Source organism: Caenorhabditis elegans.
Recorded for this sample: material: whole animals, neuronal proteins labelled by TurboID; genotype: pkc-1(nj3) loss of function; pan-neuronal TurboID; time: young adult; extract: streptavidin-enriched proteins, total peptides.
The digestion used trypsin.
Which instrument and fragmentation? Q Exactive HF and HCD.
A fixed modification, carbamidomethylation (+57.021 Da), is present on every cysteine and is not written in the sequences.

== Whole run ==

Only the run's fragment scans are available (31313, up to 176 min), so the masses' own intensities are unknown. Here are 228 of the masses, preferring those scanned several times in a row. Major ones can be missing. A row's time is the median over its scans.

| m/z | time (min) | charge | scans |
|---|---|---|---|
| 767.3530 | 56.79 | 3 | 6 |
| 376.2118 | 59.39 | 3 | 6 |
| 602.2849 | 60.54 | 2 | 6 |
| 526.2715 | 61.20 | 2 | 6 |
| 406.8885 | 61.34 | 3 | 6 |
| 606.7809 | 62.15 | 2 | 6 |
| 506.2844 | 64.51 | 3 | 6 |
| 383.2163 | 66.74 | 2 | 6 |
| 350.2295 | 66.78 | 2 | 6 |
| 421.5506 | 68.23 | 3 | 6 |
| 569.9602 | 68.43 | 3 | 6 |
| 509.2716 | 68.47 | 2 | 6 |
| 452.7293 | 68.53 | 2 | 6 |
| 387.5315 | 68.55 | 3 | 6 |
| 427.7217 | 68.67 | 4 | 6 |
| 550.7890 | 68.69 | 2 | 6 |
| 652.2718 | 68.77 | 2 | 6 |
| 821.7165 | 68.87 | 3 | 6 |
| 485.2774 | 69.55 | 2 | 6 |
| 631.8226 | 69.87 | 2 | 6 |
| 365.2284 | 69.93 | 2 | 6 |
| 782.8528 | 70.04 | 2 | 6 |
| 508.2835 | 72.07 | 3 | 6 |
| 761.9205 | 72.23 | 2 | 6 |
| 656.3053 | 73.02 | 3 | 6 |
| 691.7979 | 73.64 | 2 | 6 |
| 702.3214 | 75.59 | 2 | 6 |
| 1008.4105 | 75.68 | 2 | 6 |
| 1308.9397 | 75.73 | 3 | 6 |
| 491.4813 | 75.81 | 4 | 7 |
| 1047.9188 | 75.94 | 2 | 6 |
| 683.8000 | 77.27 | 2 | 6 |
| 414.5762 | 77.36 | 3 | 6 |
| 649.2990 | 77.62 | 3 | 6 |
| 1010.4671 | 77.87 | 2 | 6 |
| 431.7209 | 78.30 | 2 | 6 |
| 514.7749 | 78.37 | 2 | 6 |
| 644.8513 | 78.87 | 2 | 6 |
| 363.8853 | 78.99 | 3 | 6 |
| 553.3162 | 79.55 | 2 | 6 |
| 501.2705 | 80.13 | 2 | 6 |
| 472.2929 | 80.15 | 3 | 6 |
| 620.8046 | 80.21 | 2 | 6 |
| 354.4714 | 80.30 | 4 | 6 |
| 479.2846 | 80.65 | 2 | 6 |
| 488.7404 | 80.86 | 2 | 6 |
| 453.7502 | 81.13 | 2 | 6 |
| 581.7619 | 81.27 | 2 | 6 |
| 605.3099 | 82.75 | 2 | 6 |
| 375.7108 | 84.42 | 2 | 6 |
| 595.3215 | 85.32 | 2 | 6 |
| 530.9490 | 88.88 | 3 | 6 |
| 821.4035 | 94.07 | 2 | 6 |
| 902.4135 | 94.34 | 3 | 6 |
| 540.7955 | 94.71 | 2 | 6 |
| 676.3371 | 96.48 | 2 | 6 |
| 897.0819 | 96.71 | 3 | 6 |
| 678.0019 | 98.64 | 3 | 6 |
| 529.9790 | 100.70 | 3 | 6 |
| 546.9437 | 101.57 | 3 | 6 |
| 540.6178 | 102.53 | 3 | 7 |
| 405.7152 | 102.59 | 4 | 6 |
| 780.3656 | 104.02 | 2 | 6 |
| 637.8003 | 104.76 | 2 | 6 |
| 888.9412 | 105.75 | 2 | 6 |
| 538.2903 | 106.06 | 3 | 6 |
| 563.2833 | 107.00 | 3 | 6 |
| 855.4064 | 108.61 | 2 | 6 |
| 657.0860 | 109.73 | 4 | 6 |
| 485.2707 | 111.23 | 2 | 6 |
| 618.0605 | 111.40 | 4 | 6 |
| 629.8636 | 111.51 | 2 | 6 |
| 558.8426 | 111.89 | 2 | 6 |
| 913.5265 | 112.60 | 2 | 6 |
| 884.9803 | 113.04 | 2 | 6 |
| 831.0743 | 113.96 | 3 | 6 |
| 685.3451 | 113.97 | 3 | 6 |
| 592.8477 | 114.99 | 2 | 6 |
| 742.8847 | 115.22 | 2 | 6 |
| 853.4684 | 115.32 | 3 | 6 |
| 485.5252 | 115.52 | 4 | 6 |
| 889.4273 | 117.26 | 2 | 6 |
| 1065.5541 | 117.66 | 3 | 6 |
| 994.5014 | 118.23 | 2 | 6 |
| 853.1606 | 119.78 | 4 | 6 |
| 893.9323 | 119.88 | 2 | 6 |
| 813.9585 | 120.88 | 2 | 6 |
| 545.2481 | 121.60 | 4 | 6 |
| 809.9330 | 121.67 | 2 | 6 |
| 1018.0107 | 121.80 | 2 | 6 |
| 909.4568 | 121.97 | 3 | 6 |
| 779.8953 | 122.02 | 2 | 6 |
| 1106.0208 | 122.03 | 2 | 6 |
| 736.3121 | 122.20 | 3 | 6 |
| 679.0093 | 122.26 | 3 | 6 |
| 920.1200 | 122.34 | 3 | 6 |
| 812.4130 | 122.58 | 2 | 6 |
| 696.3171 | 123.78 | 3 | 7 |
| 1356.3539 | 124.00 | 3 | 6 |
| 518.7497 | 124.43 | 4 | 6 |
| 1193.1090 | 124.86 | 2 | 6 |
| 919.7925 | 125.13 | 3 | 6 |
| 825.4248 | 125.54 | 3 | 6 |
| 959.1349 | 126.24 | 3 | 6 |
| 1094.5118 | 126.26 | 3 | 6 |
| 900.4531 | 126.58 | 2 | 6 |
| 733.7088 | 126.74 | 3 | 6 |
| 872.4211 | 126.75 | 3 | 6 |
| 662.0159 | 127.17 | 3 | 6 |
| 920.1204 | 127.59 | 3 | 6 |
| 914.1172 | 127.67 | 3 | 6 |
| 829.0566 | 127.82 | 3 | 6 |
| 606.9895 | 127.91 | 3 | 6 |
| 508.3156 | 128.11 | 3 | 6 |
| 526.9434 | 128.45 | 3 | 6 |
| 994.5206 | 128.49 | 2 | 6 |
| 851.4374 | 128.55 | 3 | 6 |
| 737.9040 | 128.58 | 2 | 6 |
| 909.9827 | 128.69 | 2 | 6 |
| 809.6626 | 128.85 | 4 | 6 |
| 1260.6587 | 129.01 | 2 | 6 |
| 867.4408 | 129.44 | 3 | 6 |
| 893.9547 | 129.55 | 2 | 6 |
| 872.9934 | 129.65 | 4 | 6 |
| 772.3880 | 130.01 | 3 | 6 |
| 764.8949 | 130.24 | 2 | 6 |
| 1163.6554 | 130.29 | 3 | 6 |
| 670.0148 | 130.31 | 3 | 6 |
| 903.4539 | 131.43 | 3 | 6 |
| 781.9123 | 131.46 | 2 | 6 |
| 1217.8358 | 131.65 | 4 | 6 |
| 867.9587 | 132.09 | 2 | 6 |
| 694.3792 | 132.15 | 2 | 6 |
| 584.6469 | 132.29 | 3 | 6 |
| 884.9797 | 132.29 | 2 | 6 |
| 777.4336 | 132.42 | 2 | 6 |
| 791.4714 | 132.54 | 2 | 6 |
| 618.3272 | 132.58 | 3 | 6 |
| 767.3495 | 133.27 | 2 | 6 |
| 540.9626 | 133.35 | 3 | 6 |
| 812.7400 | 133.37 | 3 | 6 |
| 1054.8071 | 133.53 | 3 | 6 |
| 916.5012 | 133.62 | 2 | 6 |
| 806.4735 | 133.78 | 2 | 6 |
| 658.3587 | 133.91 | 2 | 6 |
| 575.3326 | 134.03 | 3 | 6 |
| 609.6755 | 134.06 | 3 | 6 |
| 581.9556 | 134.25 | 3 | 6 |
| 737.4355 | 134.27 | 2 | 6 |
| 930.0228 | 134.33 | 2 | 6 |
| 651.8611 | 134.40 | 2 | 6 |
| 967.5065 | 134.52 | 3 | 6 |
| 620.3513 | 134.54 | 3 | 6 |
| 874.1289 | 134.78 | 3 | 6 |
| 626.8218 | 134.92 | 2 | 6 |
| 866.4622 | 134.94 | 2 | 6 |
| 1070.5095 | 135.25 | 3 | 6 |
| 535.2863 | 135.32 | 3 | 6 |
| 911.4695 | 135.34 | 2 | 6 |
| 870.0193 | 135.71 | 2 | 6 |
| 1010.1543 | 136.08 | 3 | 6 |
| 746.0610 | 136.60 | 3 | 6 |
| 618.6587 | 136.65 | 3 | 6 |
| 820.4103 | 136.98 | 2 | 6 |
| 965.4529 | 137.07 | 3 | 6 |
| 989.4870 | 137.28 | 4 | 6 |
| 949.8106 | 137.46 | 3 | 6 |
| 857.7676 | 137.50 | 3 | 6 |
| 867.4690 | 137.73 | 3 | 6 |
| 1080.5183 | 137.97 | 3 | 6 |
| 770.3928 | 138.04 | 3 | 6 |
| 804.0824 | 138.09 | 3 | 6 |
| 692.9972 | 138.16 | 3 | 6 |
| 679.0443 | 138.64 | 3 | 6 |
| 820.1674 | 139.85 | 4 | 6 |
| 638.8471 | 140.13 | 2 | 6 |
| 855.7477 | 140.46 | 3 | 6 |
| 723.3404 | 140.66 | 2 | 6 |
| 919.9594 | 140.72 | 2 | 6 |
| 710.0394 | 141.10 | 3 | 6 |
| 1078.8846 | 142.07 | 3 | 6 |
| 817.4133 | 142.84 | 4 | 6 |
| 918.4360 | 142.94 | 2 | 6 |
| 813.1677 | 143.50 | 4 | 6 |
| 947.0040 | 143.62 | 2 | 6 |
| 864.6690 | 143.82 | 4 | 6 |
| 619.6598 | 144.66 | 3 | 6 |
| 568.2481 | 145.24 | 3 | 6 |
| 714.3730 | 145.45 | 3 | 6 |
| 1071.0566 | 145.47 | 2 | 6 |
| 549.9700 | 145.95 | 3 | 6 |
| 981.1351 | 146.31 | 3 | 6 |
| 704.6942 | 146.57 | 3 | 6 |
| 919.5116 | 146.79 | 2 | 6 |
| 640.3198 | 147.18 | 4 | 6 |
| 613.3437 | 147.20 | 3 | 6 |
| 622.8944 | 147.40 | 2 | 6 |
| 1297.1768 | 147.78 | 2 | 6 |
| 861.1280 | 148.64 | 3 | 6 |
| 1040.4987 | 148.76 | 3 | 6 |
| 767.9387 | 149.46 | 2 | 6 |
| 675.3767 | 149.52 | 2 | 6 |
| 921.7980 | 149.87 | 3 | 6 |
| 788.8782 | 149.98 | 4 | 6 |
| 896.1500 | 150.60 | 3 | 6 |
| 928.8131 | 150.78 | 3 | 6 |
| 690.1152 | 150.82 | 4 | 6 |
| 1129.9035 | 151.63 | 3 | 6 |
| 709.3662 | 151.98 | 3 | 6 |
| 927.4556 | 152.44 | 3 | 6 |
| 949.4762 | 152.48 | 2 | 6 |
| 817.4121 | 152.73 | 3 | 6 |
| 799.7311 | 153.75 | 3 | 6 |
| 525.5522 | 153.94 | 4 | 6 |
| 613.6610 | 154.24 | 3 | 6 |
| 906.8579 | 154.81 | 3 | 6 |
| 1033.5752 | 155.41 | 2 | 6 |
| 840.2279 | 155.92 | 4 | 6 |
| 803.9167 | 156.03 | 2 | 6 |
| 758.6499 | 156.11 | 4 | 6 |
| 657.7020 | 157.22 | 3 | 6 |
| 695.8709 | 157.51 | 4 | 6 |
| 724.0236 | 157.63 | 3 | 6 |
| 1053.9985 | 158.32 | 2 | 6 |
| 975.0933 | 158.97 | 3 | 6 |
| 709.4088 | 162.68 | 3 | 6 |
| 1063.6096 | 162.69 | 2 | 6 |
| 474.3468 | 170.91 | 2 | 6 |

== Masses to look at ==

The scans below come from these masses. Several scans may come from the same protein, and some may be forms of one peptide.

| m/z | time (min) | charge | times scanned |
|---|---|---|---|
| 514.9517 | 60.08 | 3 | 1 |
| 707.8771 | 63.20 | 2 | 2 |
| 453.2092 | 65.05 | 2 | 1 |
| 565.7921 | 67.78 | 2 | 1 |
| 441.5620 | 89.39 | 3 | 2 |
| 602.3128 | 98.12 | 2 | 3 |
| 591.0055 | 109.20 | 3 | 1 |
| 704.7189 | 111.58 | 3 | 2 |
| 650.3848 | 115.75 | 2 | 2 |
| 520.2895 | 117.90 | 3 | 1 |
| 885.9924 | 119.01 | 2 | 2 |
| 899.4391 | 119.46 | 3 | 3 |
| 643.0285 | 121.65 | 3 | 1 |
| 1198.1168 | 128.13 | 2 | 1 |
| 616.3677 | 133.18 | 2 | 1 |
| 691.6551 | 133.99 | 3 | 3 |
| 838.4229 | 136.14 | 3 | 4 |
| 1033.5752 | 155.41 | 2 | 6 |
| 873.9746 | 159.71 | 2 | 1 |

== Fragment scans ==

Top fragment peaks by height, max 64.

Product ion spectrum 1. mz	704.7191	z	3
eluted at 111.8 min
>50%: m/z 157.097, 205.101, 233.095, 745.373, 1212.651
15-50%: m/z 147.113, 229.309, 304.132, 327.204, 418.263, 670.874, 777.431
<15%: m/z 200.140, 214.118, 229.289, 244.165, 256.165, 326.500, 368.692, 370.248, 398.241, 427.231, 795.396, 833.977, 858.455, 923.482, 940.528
Fragment ions:
y(1): 147.113
y(4): 418.263
y(7): 745.373
y(8): 858.455
y(12): 1212.651
y(13)^2+: 670.874
y(16)^2+: 777.431
y(17)^2+: 833.977
y(20)^2+: 940.528
b(2): 233.095
b(3): 304.132
a(2): 205.101
internal AK: 200.140
internal AAA: 214.118
internal AAI: 256.165
internal AAAI: 327.204
Top candidate: TMAAAIAAAKPSGLLPDDLGTK
Reliability: 90%
Alternatives: none

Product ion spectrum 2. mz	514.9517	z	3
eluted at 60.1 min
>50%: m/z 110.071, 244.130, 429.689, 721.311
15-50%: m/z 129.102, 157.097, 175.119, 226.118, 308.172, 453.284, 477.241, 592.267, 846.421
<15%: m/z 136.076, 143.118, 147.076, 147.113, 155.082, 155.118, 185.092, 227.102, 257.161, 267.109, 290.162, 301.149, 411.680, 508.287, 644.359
Fragment ions:
y(1): 147.076
y(2): 244.130
y(3): 301.149
b(3): 257.161
b(5): 453.284
y(2)-H2O: 226.118
y(2)-NH3: 227.102
Top candidate: KGAPVPGKPGAPGQGPQ
Reliability: 90%
Alternatives: none

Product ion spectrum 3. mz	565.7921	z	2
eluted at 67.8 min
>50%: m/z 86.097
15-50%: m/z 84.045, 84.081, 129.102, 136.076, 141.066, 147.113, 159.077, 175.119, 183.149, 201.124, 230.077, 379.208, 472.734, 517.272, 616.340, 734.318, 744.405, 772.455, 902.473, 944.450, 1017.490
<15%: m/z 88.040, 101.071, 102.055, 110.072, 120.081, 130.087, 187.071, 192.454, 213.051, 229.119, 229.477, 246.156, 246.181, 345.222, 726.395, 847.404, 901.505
Fragment ions:
y(1): 175.119
y(2): 246.156
y(3): 345.222
y(5): 517.272
y(6): 616.340
y(7): 744.405
y(9): 902.473
y(10): 1017.490
b(2): 229.119
y(7)-H2O: 726.395
a(2): 201.124
immonium Q-NH3: 84.045
immonium L/I: 86.097
immonium D: 88.040
immonium Q: 101.071
Top candidate: IDGTQVGDVAR
Reliability: 99%
Alternatives: none

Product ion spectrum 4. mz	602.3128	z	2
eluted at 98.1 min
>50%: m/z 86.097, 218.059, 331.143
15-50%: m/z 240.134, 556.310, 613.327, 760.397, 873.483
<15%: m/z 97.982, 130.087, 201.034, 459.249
Fragment ions:
y(6): 556.310
y(7): 613.327
y(8): 760.397
y(9): 873.483
b(2): 218.059
b(3): 331.143
y(1)-NH3: 130.087
immonium L/I: 86.097
Top candidate: GCLLFGPPGTGK
Reliability: 99%
Alternatives: none

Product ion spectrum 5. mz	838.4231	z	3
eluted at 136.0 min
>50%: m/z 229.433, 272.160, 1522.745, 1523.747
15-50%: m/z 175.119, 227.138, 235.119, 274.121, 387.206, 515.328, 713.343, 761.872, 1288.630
Fragment ions:
y(1): 175.119
y(4): 515.328
y(10): 1288.630
y(11)^2+: 713.343
y(12): 1522.745
y(12)^2+: 761.872
b(3): 272.160
internal PH: 235.119
internal CL: 274.121
internal CLL: 387.206
y(12) M+1: 1523.747
Top candidate: SAIVYCLLAPHTNEQWDLLNR
Reliability: 90%
Alternatives: none

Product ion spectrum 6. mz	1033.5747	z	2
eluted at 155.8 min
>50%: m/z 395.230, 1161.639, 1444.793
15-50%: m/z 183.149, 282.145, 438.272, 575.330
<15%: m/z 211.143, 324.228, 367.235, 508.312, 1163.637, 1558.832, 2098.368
Fragment ions:
y(5): 575.330
y(11): 1161.639
y(14): 1444.793
y(15): 1558.832
b(3): 282.145
b(4): 395.230
b(5): 508.312
a(4): 367.235
internal PI-CO: 183.149
internal PI: 211.143
internal PIL: 324.228
internal PILN: 438.272
Top candidate: (+42.01)-AAPILNPSVPGTFALPFGVR
Reliability: 90%
Alternatives: none

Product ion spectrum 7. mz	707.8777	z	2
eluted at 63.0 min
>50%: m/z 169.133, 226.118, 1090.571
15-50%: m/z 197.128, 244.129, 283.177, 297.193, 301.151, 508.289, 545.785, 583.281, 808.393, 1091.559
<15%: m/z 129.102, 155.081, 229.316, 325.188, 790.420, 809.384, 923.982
Compared with scan 2, the neutral mass is about 128.09 Da lighter. Recurring here: scan 2's y(2) and y(3). Shifted by that mass: scan 2's b(5) to 325.188 (b(4) here).
Fragment ions:
y(2): 244.129
y(3): 301.151
y(6): 583.281
y(9): 808.393
y(12): 1090.571
y(12)^2+: 545.785
b(3): 226.118
b(4): 325.188
a(4): 297.193
internal PG: 155.081
internal PV-CO: 169.133
internal PV: 197.128
internal PGK: 283.177
internal PGKPGA: 508.289
Top candidate: GAPVPGKPGAPGQGPQ
Reliability: 90%
Alternatives: none

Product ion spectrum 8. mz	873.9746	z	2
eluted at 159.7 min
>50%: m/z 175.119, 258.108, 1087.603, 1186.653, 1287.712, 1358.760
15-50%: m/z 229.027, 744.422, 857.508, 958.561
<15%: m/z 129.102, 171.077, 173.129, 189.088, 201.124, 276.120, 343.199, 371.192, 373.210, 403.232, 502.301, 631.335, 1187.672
Fragment ions:
y(1): 175.119
y(3): 403.232
y(4): 502.301
y(5): 631.335
y(6): 744.422
y(7): 857.508
y(8): 958.561
y(9): 1087.603
y(10): 1186.653
y(11): 1287.712
y(12): 1358.760
b(2): 189.088
b(3): 276.120
b(2)-H2O: 171.077
b(3)-H2O: 258.108
b(4)-H2O: 371.192
internal SL-CO: 173.129
internal SL: 201.124
internal TSLA: 373.210
Top candidate: STSLATVETLLEVLDR
Reliability: 99%
Alternatives: none

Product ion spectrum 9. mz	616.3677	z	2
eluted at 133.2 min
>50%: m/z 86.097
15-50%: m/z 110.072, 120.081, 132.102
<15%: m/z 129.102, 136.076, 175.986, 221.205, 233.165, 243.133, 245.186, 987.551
Fragment ions:
y(1): 132.102
y(2): 245.186
b(9): 987.551
internal IE: 243.133
immonium L/I: 86.097
immonium Y: 136.076
Top candidate: GKLPVSYIELL
Reliability: 60%
Alternatives: none of these (40%)

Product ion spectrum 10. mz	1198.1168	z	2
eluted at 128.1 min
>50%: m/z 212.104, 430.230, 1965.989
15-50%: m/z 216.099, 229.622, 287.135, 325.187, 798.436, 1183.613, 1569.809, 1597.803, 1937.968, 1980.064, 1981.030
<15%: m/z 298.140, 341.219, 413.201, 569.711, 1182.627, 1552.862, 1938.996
Fragment ions:
y(4): 430.230
y(8): 798.436
y(19): 1980.064
b(2): 216.099
b(3): 287.135
b(15): 1597.803
b(19): 1965.989
y(4)-NH3: 413.201
a(15): 1569.809
internal PN: 212.104
internal AEP: 298.140
internal LPN: 325.187
Top candidate: SQAEPGLDQTRPFGIPTGLPNLS
Reliability: 60%
Alternatives: none of these (40%)

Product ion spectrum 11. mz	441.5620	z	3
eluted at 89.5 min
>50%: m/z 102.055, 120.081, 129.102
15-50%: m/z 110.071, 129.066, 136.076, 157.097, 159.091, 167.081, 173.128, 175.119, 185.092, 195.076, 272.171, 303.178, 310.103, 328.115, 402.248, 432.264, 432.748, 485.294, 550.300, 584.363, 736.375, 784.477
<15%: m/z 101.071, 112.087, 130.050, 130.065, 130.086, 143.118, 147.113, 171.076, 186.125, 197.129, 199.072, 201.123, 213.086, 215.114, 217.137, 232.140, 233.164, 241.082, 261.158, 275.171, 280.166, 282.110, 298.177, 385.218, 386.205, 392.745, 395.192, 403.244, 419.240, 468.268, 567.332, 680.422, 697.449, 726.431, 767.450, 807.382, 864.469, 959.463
Fragment ions:
y(1): 147.113
y(2): 275.171
y(4): 550.300
y(5): 736.375
y(6): 864.469
y(6)^2+: 432.748
y(1)-H2O: 129.102
y(1)-NH3: 130.086
y(3)-H2O: 385.218
y(3)-NH3: 386.205
b(2)-H2O: 241.082
b(3)-H2O: 328.115
a(1): 102.055
immonium Q: 101.071
immonium F: 120.081
immonium W: 159.091
Top candidate: EESIKWFQQK
Reliability: 99%
Alternatives: none

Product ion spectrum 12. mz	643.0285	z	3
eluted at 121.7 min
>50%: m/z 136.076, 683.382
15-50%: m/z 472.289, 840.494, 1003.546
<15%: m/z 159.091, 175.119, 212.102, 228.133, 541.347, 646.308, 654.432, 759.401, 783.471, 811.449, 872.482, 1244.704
Fragment ions:
y(1): 175.119
y(4): 472.289
y(6): 683.382
y(7): 811.449
b(5): 541.347
b(6): 654.432
b(7): 783.471
b(8): 840.494
b(11): 1244.704
y(4)-NH3^2+: 228.133
internal PN: 212.102
immonium Y: 136.076
Top candidate: RLLSAIEGYLQPNPTVR
Reliability: 99%
Alternatives: none

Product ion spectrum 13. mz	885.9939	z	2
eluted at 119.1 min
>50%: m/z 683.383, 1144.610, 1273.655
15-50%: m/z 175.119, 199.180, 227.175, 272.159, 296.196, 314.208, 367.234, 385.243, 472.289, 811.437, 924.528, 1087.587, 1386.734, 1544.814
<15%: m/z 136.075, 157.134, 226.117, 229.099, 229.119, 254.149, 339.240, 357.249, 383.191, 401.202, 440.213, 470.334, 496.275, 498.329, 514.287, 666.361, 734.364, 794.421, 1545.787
Against scan 12, the neutral mass is about 156.09 Da lighter. Shared peaks include scan 12's y(1), y(4), y(6) and y(7). Shifted by that mass: that scan's b(6) to 498.329 (b(5) here).
Fragment ions:
y(1): 175.119
y(4): 472.289
y(6): 683.383
y(7): 811.437
y(8): 924.528
y(9): 1087.587
y(10): 1144.610
y(11): 1273.655
y(12): 1386.734
y(14): 1544.814
b(2): 227.175
b(3): 314.208
b(4): 385.243
b(5): 498.329
y(6)-NH3: 666.361
y(7)-NH3: 794.421
b(3)-H2O: 296.196
b(4)-H2O: 367.234
a(2): 199.180
a(4): 357.249
a(5): 470.334
internal QP: 226.117
internal LSA-H2O: 254.149
internal LSA: 272.159
internal SAIE: 401.202
immonium Y: 136.075
Top candidate: LLSAIEGYLQPNPTVR
Reliability: 99%
Alternatives: none

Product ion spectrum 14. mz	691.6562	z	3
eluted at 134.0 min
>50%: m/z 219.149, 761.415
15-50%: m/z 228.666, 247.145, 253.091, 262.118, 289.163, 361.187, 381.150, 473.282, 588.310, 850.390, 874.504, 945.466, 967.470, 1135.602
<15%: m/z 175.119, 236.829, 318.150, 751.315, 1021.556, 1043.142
Fragment ions:
y(1): 175.119
y(3): 289.163
y(5): 473.282
y(6): 588.310
y(9): 945.466
b(2): 253.091
b(3): 381.150
b(6): 751.315
b(7): 850.390
Top candidate: DHQPCIVFMDEIDAIGGR
Reliability: 99%
Alternatives: none

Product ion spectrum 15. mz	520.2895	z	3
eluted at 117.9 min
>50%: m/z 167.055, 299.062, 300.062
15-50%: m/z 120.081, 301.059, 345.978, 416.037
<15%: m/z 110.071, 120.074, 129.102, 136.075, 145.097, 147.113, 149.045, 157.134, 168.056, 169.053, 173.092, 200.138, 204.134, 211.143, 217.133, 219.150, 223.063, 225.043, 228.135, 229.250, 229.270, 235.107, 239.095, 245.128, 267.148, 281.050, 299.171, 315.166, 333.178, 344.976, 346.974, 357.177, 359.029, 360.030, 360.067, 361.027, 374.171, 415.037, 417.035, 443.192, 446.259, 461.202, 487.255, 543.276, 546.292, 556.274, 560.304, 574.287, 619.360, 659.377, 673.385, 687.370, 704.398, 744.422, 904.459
Fragment ions:
y(1): 147.113
y(2): 204.134
y(3): 333.178
y(4): 446.259
y(5): 560.304
y(6): 673.385
y(7): 744.422
b(2): 211.143
b(4): 487.255
b(5): 574.287
b(6): 687.370
y(1)-H2O: 129.102
y(3)-H2O: 315.166
y(5)-NH3: 543.276
b(5)-H2O: 556.274
a(5): 546.292
a(6): 659.377
immonium F: 120.081
Top candidate: LPFESIQAINLEGK
Reliability: 99%
Alternatives: none

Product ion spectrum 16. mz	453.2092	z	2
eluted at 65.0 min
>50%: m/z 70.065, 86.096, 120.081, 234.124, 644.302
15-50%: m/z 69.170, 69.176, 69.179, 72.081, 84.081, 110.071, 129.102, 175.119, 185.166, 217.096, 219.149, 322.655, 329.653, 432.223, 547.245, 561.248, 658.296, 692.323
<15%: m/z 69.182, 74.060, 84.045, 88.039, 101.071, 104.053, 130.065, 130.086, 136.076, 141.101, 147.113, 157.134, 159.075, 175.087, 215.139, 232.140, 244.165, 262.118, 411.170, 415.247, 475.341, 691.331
Fragment ions:
y(1): 175.119
y(2): 232.140
y(4): 432.223
y(5): 547.245
y(6): 644.302
y(6)^2+: 322.655
b(2): 262.118
a(2): 234.124
immonium P: 70.065
immonium E-H2O: 84.045
immonium D: 88.039
immonium F: 120.081
Top candidate: NFPDAEGR
Reliability: 99%
Alternatives: none

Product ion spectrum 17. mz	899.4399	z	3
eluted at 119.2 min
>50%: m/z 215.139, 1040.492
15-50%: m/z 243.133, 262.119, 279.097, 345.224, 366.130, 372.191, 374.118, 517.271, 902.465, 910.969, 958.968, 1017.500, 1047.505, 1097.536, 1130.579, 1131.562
Against scan 3, this peptide measures about 1565.73 Da heavier. The peaks in common include that scan's y(3), y(5), y(9) and y(10).
Fragment ions:
y(3): 345.224
y(5): 517.271
y(9): 902.465
y(10): 1017.500
y(11): 1130.579
y(18)^2+: 958.968
y(19)^2+: 1040.492
b(2): 243.133
b(3)-H2O: 372.191
a(2): 215.139
internal FN: 262.119
internal YD: 279.097
internal DEE: 374.118
Top candidate: EIFNLYDEELDGKIDGTQVGDVAR
Reliability: 90%
Alternatives: none

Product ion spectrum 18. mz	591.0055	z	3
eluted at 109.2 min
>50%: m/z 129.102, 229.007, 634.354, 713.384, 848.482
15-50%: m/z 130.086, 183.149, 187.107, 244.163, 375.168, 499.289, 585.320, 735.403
Fragment ions:
y(5): 634.354
y(6): 735.403
y(7): 848.482
b(5): 585.320
b(6): 713.384
y(1)-H2O: 129.102
y(1)-NH3: 130.086
a(2): 187.107
internal PNY: 375.168
internal KLEQ: 499.289
Top candidate: DVKLEQPLLTPNYLK
Reliability: 90%
Alternatives: none

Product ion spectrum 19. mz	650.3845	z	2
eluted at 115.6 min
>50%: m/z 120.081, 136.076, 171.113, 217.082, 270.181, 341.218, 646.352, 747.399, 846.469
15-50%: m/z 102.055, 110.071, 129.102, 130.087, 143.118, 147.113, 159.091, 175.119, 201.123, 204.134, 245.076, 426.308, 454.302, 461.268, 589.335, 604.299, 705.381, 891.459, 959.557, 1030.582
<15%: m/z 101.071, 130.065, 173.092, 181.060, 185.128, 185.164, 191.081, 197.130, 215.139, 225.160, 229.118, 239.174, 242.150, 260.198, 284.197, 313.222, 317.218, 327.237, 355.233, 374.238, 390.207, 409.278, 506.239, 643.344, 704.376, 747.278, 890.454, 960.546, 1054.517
Fragment ions:
y(1): 147.113
y(2): 204.134
y(3): 317.218
y(4): 374.238
y(5): 461.268
y(7): 589.335
y(8): 646.352
y(9): 747.399
y(10): 846.469
y(11): 959.557
y(12): 1030.582
b(2): 171.113
b(3): 270.181
b(4): 341.218
b(5): 454.302
y(1)-H2O: 129.102
y(1)-NH3: 130.087
a(2): 143.118
a(4): 313.222
a(5): 426.308
internal AL: 185.128
internal VT: 201.123
internal LVA: 284.197
Top candidate: GLVALVTGGASGLGK
Reliability: 99%
Alternatives: none

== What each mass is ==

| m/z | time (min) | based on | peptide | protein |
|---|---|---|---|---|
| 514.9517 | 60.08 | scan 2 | KGAPVPGKPGAPGQGPQ | htz-1 |
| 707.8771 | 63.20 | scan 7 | GAPVPGKPGAPGQGPQ | htz-1 |
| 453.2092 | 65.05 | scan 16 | NFPDAEGR | elo-1 |
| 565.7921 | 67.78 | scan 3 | IDGTQVGDVAR | mlc-3 |
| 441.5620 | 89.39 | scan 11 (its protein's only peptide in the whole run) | EESIKWFQQK | rpl-11.2 (rests on one peptide) |
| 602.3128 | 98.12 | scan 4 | GCLLFGPPGTGK | rpt-4 |
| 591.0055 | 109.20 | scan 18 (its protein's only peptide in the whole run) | DVKLEQPLLTPNYLK | C18B2.4 (rests on one peptide) |
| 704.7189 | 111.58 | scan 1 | TMAAAIAAAKPSGLLPDDLGTK | SH3 domain-containing GRB2-like protein B1 (Q20005) |
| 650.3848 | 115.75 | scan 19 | GLVALVTGGASGLGK | ard-1 |
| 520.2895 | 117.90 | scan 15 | LPFESIQAINLEGK | lec-9 |
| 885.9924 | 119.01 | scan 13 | LLSAIEGYLQPNPTVR | SH3 domain-containing GRB2-like protein B1 (Q20005) |
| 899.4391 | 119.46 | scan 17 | EIFNLYDEELDGKIDGTQVGDVAR | mlc-3 |
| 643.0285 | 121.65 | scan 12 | RLLSAIEGYLQPNPTVR | SH3 domain-containing GRB2-like protein B1 (Q20005) |
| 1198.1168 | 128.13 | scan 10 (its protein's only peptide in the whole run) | SQAEPGLDQTRPFGIPTGLPNLS (uncertain) | timm-17B.1, if the peptide is right (rests on one peptide) |
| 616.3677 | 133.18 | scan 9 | GKLPVSYIELL (uncertain) | SH3 domain-containing GRB2-like protein B1 (Q20005), if the peptide is right |
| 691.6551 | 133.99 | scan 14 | DHQPCIVFMDEIDAIGGR | rpt-4 |
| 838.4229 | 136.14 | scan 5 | SAIVYCLLAPHTNEQWDLLNR | rpn-5 |
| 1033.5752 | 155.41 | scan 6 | (+42.01)-AAPILNPSVPGTFALPFGVR | lec-9 |
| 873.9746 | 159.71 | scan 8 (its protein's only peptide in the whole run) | STSLATVETLLEVLDR | ZK1098.4 (rests on one peptide) |

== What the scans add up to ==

- Scans 1, 12 and 13: 3 peptides of SH3 domain-containing GRB2-like protein B1 (CELE_F35A5.8, Q20005). These scans cover residues 55-71 and 289-310 of its 366 residues. Scan 9 may belong here too.
- Scans 2 and 7: 2 peptides of Histone H2A.V (htz-1, Q27511). These scans cover residues 124-140 of its 140 residues.
- Scans 3 and 17: 2 peptides of Myosin, essential light chain (mlc-3, P53014). These scans cover residues 11-34 of its 153 residues.
- Scans 4 and 14: 2 peptides of Probable 26S proteasome regulatory subunit 10B (rpt-4, O17071). These scans cover residues 186-197 and 241-258 of its 406 residues.
- Scans 6 and 15: 2 peptides of Galectin (lec-9, G5EC10). These scans cover residues 2-21 and 115-128 of its 140 residues.